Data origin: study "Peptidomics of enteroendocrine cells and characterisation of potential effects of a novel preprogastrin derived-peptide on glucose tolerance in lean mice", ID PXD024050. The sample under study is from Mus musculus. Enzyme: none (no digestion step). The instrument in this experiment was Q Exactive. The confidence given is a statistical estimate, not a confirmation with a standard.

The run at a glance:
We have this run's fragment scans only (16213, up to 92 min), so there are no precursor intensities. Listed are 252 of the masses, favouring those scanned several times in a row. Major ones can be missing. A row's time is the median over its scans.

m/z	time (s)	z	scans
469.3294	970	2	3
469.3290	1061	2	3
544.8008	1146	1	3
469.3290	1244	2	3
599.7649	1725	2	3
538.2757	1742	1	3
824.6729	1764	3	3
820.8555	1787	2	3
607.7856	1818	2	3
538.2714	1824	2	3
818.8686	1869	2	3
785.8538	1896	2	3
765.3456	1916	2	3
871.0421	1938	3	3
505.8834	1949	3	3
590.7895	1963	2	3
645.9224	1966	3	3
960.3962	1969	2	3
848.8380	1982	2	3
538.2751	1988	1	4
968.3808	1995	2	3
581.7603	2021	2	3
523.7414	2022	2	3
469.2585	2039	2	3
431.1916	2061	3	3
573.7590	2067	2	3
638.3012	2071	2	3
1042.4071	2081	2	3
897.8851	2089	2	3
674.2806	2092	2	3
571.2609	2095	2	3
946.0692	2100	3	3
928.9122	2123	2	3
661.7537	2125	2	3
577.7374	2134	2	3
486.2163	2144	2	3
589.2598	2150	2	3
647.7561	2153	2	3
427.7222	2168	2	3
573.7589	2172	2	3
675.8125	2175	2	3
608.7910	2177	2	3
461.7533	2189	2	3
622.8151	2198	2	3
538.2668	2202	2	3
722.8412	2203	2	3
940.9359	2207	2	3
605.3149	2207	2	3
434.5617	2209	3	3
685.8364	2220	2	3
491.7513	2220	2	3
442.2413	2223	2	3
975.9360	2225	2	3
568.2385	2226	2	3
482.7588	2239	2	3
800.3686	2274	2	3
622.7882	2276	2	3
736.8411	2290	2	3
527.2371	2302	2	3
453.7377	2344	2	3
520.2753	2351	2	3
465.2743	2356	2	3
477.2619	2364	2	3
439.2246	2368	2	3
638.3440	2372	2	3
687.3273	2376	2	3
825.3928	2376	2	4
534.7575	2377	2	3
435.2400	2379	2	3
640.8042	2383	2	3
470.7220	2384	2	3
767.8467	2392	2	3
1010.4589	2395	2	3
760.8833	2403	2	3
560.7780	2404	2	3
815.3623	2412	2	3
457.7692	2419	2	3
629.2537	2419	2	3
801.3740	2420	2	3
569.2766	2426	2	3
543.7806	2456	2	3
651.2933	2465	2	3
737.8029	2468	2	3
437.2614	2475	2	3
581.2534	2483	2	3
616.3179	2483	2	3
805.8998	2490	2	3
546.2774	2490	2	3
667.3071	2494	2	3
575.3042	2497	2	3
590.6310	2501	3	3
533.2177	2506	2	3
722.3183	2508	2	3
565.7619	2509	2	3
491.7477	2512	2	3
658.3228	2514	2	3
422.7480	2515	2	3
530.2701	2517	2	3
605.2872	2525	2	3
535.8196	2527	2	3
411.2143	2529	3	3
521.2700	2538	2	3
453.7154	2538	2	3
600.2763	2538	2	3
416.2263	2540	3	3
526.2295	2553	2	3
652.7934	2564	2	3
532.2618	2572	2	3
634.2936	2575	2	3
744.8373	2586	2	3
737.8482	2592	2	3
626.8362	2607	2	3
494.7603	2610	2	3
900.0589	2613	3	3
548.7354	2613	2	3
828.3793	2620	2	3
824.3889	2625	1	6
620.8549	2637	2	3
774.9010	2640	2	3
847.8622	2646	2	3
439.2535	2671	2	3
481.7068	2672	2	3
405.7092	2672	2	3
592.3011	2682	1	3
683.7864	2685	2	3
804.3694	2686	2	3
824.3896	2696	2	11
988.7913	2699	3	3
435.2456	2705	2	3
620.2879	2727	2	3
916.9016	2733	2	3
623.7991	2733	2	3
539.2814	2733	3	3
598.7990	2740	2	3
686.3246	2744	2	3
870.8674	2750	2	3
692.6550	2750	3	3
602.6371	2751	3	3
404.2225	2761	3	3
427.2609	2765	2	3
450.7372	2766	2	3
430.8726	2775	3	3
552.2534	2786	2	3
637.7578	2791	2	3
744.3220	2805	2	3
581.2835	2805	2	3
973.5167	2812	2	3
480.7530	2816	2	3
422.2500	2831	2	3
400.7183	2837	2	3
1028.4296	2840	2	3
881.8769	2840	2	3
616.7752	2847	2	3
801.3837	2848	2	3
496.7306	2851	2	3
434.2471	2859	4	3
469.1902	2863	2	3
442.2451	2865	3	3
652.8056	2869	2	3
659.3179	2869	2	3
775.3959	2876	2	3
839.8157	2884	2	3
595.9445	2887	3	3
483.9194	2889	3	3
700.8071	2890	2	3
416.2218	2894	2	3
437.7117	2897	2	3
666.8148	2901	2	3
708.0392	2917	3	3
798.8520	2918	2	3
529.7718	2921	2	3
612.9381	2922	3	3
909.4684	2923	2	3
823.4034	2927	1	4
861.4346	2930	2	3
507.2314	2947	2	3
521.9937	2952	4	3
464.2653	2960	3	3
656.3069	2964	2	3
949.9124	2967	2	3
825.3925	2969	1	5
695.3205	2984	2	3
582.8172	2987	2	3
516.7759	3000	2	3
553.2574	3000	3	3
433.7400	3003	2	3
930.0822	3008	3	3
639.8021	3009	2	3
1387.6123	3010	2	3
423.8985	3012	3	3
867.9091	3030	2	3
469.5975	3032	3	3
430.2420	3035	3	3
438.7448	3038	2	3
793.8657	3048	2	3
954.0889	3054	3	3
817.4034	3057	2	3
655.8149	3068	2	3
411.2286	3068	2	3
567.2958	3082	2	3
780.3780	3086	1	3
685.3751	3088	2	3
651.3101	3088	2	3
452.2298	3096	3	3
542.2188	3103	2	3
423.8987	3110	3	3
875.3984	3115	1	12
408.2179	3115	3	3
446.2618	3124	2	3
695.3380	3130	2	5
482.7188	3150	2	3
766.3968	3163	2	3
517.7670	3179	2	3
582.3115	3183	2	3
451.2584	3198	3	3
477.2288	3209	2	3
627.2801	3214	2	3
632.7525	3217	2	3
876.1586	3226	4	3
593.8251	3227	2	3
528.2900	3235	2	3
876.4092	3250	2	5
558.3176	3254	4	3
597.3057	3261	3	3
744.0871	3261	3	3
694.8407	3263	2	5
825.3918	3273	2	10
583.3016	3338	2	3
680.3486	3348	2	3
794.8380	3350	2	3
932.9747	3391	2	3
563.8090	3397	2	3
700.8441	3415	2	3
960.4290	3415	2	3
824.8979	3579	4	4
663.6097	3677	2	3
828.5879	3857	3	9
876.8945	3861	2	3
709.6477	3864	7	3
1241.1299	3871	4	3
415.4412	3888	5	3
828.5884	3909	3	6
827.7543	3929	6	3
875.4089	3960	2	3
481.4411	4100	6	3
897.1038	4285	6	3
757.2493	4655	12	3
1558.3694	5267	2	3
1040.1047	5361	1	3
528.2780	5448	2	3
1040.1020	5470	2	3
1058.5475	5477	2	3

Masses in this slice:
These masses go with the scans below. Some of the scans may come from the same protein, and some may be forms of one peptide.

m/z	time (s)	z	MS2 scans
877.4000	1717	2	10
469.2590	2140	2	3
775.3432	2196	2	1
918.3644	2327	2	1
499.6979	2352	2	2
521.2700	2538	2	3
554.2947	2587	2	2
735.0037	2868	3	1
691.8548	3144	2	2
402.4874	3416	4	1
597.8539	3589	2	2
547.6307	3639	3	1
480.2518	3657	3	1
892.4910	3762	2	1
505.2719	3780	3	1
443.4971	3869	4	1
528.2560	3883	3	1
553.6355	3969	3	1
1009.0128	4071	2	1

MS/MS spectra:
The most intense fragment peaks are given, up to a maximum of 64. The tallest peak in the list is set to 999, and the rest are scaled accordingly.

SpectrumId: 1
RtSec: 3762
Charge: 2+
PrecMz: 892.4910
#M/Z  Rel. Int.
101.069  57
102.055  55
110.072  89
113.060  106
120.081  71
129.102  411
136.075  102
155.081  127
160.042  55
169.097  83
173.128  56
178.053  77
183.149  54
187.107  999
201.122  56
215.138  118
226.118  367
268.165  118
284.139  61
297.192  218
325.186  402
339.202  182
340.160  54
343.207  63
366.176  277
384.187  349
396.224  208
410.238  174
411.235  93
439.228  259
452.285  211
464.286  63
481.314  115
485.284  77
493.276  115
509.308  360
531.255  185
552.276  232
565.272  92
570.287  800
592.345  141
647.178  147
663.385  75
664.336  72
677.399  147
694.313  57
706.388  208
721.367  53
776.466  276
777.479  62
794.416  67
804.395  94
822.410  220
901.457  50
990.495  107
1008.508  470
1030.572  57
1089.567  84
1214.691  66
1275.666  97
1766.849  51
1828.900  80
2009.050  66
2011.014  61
Candidate: ALPGAVPAVPGAGGVPGAGTPA, 0.90
What each peak is:
  187.107 y2
  570.287 y7
  1008.508 y13
  325.186 int. PGAV
  226.118 int. PGA
  509.308 b6
  384.187 int. PGAGT
  776.466 b9
  439.228 int. PGAGGV
  552.276 y7-H2O
  339.202 b4
  410.238 b5
  677.399 b8
  268.165 int. LPG
  493.276 int. PGAVPA
  481.314 a6
  990.495 y13-H2O
  1275.666 y16
  1089.567 y14-H2O
  169.097 y2-H2O
  1214.691 b15
  340.160 int. PGAGG

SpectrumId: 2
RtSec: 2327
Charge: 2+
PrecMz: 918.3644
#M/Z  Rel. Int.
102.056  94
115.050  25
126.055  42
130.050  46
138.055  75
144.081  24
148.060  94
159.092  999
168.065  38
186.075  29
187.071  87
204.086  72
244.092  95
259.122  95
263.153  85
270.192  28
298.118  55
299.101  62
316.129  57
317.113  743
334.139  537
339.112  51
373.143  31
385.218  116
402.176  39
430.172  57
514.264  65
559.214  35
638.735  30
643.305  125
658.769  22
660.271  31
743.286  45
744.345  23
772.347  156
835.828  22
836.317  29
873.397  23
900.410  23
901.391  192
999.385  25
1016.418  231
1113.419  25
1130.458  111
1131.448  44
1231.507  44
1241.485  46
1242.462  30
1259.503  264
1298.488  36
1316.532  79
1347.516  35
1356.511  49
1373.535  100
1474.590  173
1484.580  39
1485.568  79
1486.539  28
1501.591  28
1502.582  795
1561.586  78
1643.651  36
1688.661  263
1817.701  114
Candidate: RLDEEEEDNEGGEWE, 0.99
What each peak is:
  159.092 imm W
  1502.582 b13
  334.139 y2
  1259.503 b10
  1688.661 b14
  1016.418 b8
  901.391 b7
  1474.590 a13
  772.347 b6
  643.305 b5
  385.218 b3
  1130.458 b9
  1373.535 b12
  244.092 int. NE
  148.060 y1
  102.056 imm E
  187.071 int. EG
  1316.532 b11
  1485.568 b13-NH3
  514.264 b4
  430.172 int. GGEW
  316.129 y2-H2O
  1356.511 b12-NH3
  130.050 y1-H2O
  1241.485 b10-H2O
  743.286 b13-NH3++
  1231.507 a10
  1484.580 b13-H2O
  559.214 y5-H2O
  1242.462 b10-NH3
  836.317 b14-NH3++
  270.192 b2
  115.050 int. GG
  1113.419 b9-NH3
  999.385 b8-NH3
  873.397 a7
  835.828 b14-H2O++
  658.769 b11++

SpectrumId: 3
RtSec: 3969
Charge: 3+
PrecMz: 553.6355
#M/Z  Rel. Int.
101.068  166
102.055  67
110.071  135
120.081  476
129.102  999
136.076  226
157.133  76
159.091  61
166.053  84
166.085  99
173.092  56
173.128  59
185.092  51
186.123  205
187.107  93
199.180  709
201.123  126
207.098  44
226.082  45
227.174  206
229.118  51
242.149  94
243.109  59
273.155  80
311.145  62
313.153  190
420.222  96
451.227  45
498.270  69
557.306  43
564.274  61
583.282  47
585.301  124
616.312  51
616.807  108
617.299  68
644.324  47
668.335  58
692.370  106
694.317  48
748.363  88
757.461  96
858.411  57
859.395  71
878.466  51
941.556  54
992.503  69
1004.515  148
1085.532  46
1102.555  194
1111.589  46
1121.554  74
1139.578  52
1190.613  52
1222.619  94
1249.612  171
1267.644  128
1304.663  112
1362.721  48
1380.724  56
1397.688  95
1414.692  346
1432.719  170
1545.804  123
Candidate: LLQNSVKQYSGKFF, 0.99
What each peak is:
  199.180 a2
  120.081 imm F
  136.076 imm Y
  227.174 b2
  186.123 int. GK
  313.153 y2
  1432.719 y12
  1004.515 y8
  585.301 y5
  1545.804 y13
  1304.663 y11
  166.085 y1
  420.222 int. KQY
  242.149 int. LQ
  187.107 int. SV
  748.363 y6
  273.155 int. SGK
  859.395 y7-NH3
  498.270 y4
  243.109 int. QN
  858.411 y7-H2O
  1190.613 y10
  644.324 y11-NH3++

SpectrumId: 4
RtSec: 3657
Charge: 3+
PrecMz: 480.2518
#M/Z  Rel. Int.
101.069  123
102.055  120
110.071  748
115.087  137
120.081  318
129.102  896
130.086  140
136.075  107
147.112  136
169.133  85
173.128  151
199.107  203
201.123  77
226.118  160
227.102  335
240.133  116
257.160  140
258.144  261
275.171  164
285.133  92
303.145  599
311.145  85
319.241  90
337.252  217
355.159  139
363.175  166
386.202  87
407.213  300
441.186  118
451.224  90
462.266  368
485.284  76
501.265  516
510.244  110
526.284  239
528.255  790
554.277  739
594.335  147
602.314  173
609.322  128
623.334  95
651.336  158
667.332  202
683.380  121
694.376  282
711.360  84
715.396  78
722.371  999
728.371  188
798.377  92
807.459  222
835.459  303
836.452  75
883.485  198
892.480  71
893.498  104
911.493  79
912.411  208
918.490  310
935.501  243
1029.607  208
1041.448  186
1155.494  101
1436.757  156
Candidate: KKNNPESLPQHF, 0.90
What each peak is:
  129.102 b2++
  528.255 y4
  110.071 imm H
  303.145 y2
  120.081 imm F
  728.371 y6
  363.175 int. PQH
  102.055 imm E
  510.244 y4-H2O
  285.133 y2-H2O
  911.493 b8
  485.284 b4

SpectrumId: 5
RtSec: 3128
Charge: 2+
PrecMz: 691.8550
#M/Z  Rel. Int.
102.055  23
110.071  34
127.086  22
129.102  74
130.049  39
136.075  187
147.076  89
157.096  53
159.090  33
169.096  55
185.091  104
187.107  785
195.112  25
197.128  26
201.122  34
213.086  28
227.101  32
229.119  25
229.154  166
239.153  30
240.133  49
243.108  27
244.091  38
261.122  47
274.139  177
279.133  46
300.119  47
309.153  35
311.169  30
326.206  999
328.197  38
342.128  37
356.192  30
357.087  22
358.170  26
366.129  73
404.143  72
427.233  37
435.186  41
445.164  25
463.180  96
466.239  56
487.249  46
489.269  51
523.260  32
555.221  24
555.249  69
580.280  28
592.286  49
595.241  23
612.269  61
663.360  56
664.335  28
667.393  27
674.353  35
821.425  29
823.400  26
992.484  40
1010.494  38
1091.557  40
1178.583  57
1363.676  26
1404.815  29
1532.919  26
Candidate: GAGGLGAGGLGAGGGVSPA, 0.90
What each peak is:
  187.107 y2
  274.139 y3
  1178.583 b17-H2O
  466.239 b7-H2O
  169.096 y2-H2O
  487.249 y6
  992.484 b15-H2O
  1091.557 b16-H2O
  328.197 a5
  1010.494 b15
  523.260 b8-H2O
  356.192 b5
  821.425 b12-H2O
  580.280 b9-H2O
  243.108 b4

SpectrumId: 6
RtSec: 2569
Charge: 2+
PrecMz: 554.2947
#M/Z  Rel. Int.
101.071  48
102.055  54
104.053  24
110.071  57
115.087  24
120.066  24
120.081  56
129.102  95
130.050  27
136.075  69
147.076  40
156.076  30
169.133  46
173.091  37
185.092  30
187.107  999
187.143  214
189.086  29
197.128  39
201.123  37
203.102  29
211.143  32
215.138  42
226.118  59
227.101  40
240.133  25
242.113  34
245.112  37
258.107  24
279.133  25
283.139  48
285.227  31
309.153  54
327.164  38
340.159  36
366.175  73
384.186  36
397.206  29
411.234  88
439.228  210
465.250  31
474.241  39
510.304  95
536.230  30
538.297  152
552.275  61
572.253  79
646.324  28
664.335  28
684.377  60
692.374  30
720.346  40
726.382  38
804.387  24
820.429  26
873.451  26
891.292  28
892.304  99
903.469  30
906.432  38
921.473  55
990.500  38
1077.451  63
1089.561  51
Candidate: VPGAGGVPGAGTPA, 0.99
What each peak is:
  187.107 y2
  439.228 b6
  538.297 b7
  510.304 a7
  411.234 a6
  552.275 y7-H2O
  226.118 int. PGA
  921.473 b12
  283.139 int. PGAG
  169.133 a2
  197.128 b2
  990.500 y13-H2O
  726.382 y9
  327.164 y4-H2O
  340.159 int. PGAGG
  384.186 int. PGAGT
  903.469 b12-H2O
  692.374 b9
  820.429 b11

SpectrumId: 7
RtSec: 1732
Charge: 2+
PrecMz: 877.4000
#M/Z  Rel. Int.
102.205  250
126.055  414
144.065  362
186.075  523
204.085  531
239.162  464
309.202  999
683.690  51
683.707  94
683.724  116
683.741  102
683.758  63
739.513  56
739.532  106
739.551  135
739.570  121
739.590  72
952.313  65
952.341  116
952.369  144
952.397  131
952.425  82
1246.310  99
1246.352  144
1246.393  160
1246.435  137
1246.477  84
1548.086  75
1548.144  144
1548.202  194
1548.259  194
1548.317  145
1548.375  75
Candidate: not identified

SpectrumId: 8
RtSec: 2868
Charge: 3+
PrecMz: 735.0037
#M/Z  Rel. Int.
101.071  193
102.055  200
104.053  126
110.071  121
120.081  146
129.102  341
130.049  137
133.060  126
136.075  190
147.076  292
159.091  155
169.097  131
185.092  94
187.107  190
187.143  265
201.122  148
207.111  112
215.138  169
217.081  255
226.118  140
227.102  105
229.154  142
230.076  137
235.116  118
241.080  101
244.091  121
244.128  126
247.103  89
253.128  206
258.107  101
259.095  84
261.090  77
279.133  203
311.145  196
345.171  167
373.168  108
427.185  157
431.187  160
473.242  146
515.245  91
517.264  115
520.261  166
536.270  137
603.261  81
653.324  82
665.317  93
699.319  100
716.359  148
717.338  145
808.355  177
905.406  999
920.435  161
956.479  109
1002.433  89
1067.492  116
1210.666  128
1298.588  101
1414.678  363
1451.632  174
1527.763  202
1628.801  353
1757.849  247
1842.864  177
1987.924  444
Candidate: SDNEETLGRPAQPPNAGESPH, 0.90
What each peak is:
  905.406 y9
  1414.678 y14
  1628.801 y16
  1757.849 y17
  253.128 y2
  1527.763 y15
  102.055 imm E
  101.071 imm Q
  808.355 y8
  110.071 imm H
  235.116 y2-H2O
  258.107 int. AGE
  1298.588 b12

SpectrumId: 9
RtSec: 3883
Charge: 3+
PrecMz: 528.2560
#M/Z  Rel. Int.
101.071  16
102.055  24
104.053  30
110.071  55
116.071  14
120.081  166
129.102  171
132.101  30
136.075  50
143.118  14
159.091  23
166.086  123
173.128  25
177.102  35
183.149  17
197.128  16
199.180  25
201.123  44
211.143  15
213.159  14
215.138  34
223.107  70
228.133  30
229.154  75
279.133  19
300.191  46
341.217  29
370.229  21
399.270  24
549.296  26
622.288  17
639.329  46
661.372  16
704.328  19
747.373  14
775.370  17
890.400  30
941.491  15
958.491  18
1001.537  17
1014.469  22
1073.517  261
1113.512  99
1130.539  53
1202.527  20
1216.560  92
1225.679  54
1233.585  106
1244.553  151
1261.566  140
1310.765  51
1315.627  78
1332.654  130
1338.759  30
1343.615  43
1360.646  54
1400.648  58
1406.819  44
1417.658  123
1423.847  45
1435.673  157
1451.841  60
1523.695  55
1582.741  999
Candidate: RGRPGDRYDGMVGF, 0.99
What each peak is:
  1582.741 prec
  1073.517 b9
  120.081 imm F
  1244.553 b11-NH3
  1332.654 a12
  1417.658 b13
  166.086 y1
  1113.512 b10-NH3
  223.107 y2
  1400.648 b13-NH3
  1360.646 b12
  1130.539 b10
  136.075 imm Y
  639.329 b6
  1343.615 b12-NH3
  104.053 imm M
  370.229 b3
  958.491 b8
  622.288 b11-H2O++

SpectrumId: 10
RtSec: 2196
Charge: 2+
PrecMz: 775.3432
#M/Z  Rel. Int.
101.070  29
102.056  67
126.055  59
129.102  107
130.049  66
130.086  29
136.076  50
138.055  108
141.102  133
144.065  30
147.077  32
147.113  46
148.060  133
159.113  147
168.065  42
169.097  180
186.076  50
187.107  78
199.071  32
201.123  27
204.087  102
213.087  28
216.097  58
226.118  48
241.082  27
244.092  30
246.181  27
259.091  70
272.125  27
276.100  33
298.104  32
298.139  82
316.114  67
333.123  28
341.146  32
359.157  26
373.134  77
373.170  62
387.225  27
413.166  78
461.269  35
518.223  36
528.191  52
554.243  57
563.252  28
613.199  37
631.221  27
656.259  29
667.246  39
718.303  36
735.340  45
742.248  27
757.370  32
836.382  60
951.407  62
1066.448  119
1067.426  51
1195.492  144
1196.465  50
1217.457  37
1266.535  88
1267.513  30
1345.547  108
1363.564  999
Candidate: SVPAEDDTC[Carbamidomethyl]NSQVK, 0.99
What each peak is:
  1363.564 y12
  169.097 b2-H2O
  159.113 a2
  1195.492 y10
  1066.448 y9
  1345.547 y12-H2O
  129.102 y1-H2O
  1266.535 y11
  298.139 int. PAE
  187.107 b2
  413.166 int. PAED
  316.114 int. AED
  102.056 imm E
  951.407 y8
  836.382 y7
  216.097 int. SQ
  528.191 int. PAEDD
  147.113 y1
  735.340 y6
  461.269 y4
  298.104 int. AED-H2O
  130.086 y1-NH3
  101.070 imm Q
  246.181 y2

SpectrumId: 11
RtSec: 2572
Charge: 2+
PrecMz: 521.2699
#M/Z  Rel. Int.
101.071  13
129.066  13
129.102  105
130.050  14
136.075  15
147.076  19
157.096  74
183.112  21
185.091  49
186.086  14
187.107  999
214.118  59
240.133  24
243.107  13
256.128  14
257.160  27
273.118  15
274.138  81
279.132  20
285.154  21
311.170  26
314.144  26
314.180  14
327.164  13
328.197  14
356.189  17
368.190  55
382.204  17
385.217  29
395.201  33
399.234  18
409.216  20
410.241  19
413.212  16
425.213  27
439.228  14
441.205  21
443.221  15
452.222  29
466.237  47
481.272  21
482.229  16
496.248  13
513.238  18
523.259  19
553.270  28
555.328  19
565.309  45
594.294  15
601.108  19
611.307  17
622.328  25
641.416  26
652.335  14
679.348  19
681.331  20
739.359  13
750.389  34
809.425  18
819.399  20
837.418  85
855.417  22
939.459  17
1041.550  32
Candidate: GVGAGAGLGGASPA, 0.90
What each peak is:
  187.107 y2
  129.102 a2
  837.418 b12-H2O
  274.138 y3
  157.096 b2
  214.118 b3
  185.091 int. SP
  565.309 b8-H2O
  750.389 b11-H2O
  395.201 b6-H2O
  452.222 b7-H2O
  385.217 a6
  257.160 a4
  622.328 b9-H2O
  441.205 y6-H2O
  285.154 b4
  679.348 b10-H2O
  611.307 y8-H2O
  413.212 b6
  273.118 int. GGAS
  186.086 int. GAG
  256.128 y3-H2O
  327.164 y4-H2O
  101.071 int. GA-CO
  129.066 int. GA

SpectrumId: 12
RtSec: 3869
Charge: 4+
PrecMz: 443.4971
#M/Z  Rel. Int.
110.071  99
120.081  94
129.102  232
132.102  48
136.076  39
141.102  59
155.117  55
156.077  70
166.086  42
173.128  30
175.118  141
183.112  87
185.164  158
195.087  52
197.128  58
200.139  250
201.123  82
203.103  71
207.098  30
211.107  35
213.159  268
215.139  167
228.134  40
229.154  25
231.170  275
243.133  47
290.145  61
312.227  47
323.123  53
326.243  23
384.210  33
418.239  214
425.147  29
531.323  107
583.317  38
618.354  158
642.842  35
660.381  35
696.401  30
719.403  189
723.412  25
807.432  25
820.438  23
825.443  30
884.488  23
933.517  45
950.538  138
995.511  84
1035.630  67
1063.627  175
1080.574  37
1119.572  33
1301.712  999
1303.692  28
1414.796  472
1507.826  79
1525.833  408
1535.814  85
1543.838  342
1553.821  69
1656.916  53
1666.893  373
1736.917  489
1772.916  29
Candidate: NLELPRLSETSIKDR, 0.99
What each peak is:
  1301.712 y11
  1414.796 y12
  1525.833 y13-H2O
  1543.838 y13
  200.139 a2
  418.239 y3
  719.403 y6
  215.139 int. LE-CO
  618.354 y5
  175.118 y1
  531.323 y4
  183.112 int. LS-H2O
  201.123 int. LS
  290.145 y2
  1656.916 y14
  243.133 int. LE
  228.134 b2
  583.317 int. PRLSE
  211.107 b2-NH3
  642.842 y11-NH3++
  173.128 int. LS-CO
  723.412 b6

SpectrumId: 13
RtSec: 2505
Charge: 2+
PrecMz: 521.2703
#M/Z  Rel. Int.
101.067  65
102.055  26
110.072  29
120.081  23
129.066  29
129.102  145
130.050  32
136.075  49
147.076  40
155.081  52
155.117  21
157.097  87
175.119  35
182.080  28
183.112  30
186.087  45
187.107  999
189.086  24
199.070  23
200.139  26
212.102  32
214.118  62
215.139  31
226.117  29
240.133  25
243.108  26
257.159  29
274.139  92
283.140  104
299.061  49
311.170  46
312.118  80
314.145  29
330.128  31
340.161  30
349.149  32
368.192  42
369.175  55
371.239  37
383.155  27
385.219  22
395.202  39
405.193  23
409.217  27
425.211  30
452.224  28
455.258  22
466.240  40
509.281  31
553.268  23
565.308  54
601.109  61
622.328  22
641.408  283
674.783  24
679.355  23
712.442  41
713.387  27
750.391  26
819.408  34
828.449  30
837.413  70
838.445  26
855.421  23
Same precursor as scan 11. The peaks in common include scan 11's b2, b3, y2 and y3.
Candidate: GVGAGAGLGGASPA, 0.90
What each peak is:
  187.107 y2
  129.102 a2
  274.139 y3
  157.097 b2
  837.413 b12-H2O
  214.118 b3
  565.308 b8-H2O
  186.087 int. GAG
  395.202 b6-H2O
  129.066 int. GA
  452.224 b7-H2O
  750.391 b11-H2O
  855.421 b12
  679.355 b10-H2O
  622.328 b9-H2O

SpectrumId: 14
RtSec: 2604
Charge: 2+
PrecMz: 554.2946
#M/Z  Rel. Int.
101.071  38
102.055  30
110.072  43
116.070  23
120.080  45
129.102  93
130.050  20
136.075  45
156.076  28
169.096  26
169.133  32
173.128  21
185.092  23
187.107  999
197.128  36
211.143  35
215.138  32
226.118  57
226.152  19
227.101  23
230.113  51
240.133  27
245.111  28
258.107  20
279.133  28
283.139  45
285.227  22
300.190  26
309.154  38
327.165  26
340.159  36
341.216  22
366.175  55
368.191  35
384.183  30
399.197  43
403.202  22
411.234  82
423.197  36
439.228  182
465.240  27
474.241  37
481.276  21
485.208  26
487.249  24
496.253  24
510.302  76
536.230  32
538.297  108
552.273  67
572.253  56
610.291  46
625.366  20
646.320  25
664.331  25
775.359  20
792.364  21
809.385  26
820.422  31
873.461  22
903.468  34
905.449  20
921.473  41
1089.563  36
Same precursor as scan 6. Shared peaks include scan 6's b2, b6, b7, b11, b12 and y2.
Candidate: VPGAGGVPGAGTPA, 0.90
What each peak is:
  187.107 y2
  439.228 b6
  538.297 b7
  411.234 a6
  510.302 a7
  552.273 y7-H2O
  226.118 int. PGA
  230.113 int. AGT
  283.139 int. PGAG
  921.473 b12
  340.159 int. PGAGG
  197.128 b2
  903.468 b12-H2O
  169.133 a2
  820.422 b11
  384.183 int. PGAGT
  327.165 y4-H2O
  169.096 y2-H2O
  226.152 a3

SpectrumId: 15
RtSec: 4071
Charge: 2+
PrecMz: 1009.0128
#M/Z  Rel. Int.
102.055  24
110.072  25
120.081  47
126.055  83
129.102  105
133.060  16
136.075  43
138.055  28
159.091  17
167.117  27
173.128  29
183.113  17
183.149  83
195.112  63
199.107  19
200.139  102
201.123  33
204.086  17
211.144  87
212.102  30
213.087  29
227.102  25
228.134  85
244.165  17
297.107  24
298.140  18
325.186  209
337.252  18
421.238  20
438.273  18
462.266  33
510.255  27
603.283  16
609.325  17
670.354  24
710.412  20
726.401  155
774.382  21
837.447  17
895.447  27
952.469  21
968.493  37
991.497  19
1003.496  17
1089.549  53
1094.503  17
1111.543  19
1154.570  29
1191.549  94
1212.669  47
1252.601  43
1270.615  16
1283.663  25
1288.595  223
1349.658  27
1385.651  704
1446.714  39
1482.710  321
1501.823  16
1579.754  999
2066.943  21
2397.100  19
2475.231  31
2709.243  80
Candidate: NLPLPPPPPPRGGDLMAYD, 0.99
What each peak is:
  1579.754 y15
  1385.651 y13
  1482.710 y14
  1288.595 y12
  325.186 b3
  200.139 a2
  1191.549 y11
  211.144 int. LP
  228.134 b2
  183.149 int. LP-CO
  195.112 int. PP
  136.075 imm Y
  895.447 y17++
  167.117 int. PP-CO
  297.107 y2
  421.238 b4-NH3
  438.273 b4
  1094.503 y10
  1501.823 b15-NH3

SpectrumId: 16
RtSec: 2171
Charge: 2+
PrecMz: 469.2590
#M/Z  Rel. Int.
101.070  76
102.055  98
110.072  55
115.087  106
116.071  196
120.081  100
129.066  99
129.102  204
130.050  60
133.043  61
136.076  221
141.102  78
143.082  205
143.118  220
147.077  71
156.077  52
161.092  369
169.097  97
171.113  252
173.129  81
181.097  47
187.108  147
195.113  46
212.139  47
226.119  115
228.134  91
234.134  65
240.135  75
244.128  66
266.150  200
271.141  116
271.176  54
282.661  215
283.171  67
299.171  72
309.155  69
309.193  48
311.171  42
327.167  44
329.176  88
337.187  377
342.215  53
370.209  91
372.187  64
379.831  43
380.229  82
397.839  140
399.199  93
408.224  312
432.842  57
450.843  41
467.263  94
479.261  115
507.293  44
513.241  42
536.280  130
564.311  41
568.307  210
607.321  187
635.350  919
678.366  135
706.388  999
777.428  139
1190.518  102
Candidate: VAGAAPPAAAAA, 0.99
What each peak is:
  706.388 b9
  635.350 b8
  337.187 int. AAPP
  161.092 y2
  408.224 int. PPAAA
  171.113 b2
  143.118 a2
  568.307 y7
  143.082 y2-H2O
  266.150 int. APP
  777.428 b10
  271.141 int. AGAA
  479.261 int. PPAAAA
  467.263 b6
  228.134 b3
  370.209 b5
  240.135 int. AAP
  299.171 b4
  271.176 a4
  342.215 a5
  311.171 int. PAAA
  564.311 b7

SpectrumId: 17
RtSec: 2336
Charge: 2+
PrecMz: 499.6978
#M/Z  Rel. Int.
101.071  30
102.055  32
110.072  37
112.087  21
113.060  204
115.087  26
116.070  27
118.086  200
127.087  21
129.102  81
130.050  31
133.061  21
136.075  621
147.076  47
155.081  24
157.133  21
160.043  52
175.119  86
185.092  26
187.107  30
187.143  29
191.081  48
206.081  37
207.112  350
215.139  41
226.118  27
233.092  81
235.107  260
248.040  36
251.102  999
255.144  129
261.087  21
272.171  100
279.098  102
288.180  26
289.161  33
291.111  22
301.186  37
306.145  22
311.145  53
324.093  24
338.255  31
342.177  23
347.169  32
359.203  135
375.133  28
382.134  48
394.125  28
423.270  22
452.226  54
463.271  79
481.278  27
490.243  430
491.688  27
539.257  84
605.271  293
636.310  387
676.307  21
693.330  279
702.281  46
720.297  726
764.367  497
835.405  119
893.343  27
Candidate: DYDDMSPR, 0.98
What each peak is:
  251.102 a2
  720.297 y6
  136.075 imm Y
  490.243 y4
  605.271 y5
  359.203 y3
  255.144 y2-NH3
  279.098 b2
  272.171 y2
  175.119 y1
  702.281 y6-H2O
  394.125 b3
  185.092 int. SP
  342.177 y3-NH3
  112.087 imm R-NH3
  261.087 b2-H2O

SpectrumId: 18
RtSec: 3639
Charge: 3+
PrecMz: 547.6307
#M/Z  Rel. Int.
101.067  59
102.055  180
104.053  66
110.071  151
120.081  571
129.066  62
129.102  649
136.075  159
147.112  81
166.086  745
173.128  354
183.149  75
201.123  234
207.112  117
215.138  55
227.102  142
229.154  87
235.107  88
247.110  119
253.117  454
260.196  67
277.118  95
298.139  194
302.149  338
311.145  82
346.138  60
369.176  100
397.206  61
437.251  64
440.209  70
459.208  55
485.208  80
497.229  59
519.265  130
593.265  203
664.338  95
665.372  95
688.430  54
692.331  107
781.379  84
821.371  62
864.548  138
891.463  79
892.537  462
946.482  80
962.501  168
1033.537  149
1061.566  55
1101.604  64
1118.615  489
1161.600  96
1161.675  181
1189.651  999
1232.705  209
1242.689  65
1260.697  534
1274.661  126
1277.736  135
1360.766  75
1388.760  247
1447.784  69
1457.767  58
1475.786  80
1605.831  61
Candidate: KVASRPGPVPEAAQSF, 0.90
What each peak is:
  1189.651 b12
  166.086 y1
  120.081 imm F
  1260.697 b13
  1118.615 b11
  892.537 b9
  253.117 y2
  1388.760 b14
  1232.705 a13
  298.139 int. PEA
  1161.675 a12
  102.055 imm E
  227.102 int. PE
  369.176 int. PEAA
  235.107 y2-H2O
  1475.786 b15
  1360.766 a14
  1242.689 b13-H2O
  1101.604 b11-NH3
  397.206 int. VPEA
  497.229 int. PEAAQ
  1457.767 b15-H2O

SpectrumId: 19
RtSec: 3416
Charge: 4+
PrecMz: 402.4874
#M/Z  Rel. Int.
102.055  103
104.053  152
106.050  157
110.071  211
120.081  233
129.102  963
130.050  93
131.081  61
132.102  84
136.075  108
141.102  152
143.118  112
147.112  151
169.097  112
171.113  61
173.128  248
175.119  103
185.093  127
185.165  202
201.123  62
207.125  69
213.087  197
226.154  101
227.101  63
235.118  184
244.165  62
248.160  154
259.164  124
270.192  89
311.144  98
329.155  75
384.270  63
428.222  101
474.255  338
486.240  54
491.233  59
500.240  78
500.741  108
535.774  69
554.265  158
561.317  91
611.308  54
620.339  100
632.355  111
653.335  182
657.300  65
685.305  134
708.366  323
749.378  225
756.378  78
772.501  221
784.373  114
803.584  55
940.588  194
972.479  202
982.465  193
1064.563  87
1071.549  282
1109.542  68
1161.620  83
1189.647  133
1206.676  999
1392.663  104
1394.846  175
Candidate: PDPAKSAPAPKKGSKK, 0.90
What each peak is:
  129.102 y1-H2O
  772.501 y7
  213.087 b2
  940.588 y9
  1394.846 y14
  147.112 y1
  185.093 a2

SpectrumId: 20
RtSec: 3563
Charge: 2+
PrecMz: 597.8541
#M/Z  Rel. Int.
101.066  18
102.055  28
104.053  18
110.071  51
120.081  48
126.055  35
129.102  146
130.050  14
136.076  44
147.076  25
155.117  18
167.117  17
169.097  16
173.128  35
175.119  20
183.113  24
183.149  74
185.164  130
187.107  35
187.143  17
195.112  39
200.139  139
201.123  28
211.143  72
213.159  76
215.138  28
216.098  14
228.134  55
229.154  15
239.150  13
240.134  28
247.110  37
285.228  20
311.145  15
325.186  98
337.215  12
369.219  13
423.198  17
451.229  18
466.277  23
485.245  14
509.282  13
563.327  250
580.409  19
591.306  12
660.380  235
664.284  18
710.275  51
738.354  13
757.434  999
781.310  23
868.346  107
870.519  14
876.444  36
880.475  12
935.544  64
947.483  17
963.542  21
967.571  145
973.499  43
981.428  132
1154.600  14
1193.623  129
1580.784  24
Compared with scan 15, the neutral mass is about 822.32 Da lighter. Shared peaks include that scan's b2 and b3. Moved by the same mass: scan 15's y12 to 466.277 (y4 here), y13 to 563.327 (y5 here), y14 to 660.380 (y6 here), y15 to 757.434 (y7 here).
Candidate: NLPLPPPPPPR, 0.99
What each peak is:
  757.434 y7
  563.327 y5
  660.380 y6
  967.571 y9
  200.139 a2
  325.186 b3
  183.149 int. LP-CO
  211.143 int. LP
  228.134 b2
  195.112 int. PP
  466.277 y4
  175.119 y1
  167.117 int. PP-CO
  870.519 y8
  369.219 y3

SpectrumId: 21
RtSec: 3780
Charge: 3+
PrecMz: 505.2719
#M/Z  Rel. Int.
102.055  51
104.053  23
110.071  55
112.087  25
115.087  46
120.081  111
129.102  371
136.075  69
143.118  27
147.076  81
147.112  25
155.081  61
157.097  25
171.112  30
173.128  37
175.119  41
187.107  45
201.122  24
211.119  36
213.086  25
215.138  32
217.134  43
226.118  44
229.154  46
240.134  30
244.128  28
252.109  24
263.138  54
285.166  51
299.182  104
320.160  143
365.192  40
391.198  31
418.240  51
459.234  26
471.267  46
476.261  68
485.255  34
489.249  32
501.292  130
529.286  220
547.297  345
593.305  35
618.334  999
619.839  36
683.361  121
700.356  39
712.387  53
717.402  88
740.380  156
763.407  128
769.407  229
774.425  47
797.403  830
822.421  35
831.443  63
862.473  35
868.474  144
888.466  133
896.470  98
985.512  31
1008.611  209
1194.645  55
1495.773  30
Candidate: GARPFPGGGVAARPGF, 0.99
What each peak is:
  618.334 y6
  797.403 b9
  129.102 int. GV-CO
  547.297 y5
  769.407 a9
  529.286 b5
  740.380 b8
  868.474 a10
  320.160 y3
  888.466 y10
  501.292 a5
  683.361 b7
  120.081 imm F
  299.182 int. AAR
  896.470 b10
  717.402 y7
  476.261 y4
  831.443 y9
  155.081 int. PG
  1194.645 b13
  712.387 a8
  285.166 b3
  774.425 y8
  365.192 b4-NH3
  985.512 y11
  171.112 int. VA
  143.118 int. VA-CO
  459.234 y4-NH3
  112.087 imm R-NH3
  157.097 int. GV

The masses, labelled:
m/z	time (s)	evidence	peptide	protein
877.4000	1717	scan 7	not assigned	-
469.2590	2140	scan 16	VAGAAPPAAAAA	Eln
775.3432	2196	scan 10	SVPAEDDTC[Carbamidomethyl]NSQVK	Lima1
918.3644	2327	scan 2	RLDEEEEDNEGGEWE	Eif3c
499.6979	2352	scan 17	DYDDMSPR	Hnrnpk
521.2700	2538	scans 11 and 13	GVGAGAGLGGASPA	Eln
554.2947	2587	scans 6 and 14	VPGAGGVPGAGTPA	Eln
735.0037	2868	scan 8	SDNEETLGRPAQPPNAGESPH	Lima1
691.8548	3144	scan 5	GAGGLGAGGLGAGGGVSPA	Eln
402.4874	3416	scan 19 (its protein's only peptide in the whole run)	PDPAKSAPAPKKGSKK	H2bc18 (rests on one peptide)
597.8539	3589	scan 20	NLPLPPPPPPR	Hnrnpk
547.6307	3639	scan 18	KVASRPGPVPEAAQSF	Myh14
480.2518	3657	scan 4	KKNNPESLPQHF	Lima1
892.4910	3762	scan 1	ALPGAVPAVPGAGGVPGAGTPA	Eln
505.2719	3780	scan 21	GARPFPGGGVAARPGF	Eln
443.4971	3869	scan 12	NLELPRLSETSIKDR	Lima1
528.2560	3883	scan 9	RGRPGDRYDGMVGF	Hnrnpk
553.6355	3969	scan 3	LLQNSVKQYSGKFF	Hnrnpk
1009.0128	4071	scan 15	NLPLPPPPPPRGGDLMAYD	Hnrnpk

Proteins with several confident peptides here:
- Scans 1, 5, 6, 11, 13, 14, 16 and 21: 6 peptides of Elastin (Eln, P54320). These scans cover residues 461-474, 504-525, 705-716, 761-779 and 797-812 of its 860 residues.
- Scans 3, 9, 15, 17 and 20: 5 peptides of Heterogeneous nuclear ribonucleoprotein K (Hnrnpk, P61979). These scans cover residues 279-286, 306-324, 326-339 and 450-463 of its 463 residues.
- Scans 4, 8, 10 and 12: 4 peptides of LIM domain and actin-binding protein 1 (Lima1, Q9ERG0). These scans cover residues 53-64, 256-270, 334-347 and 467-487 of its 753 residues.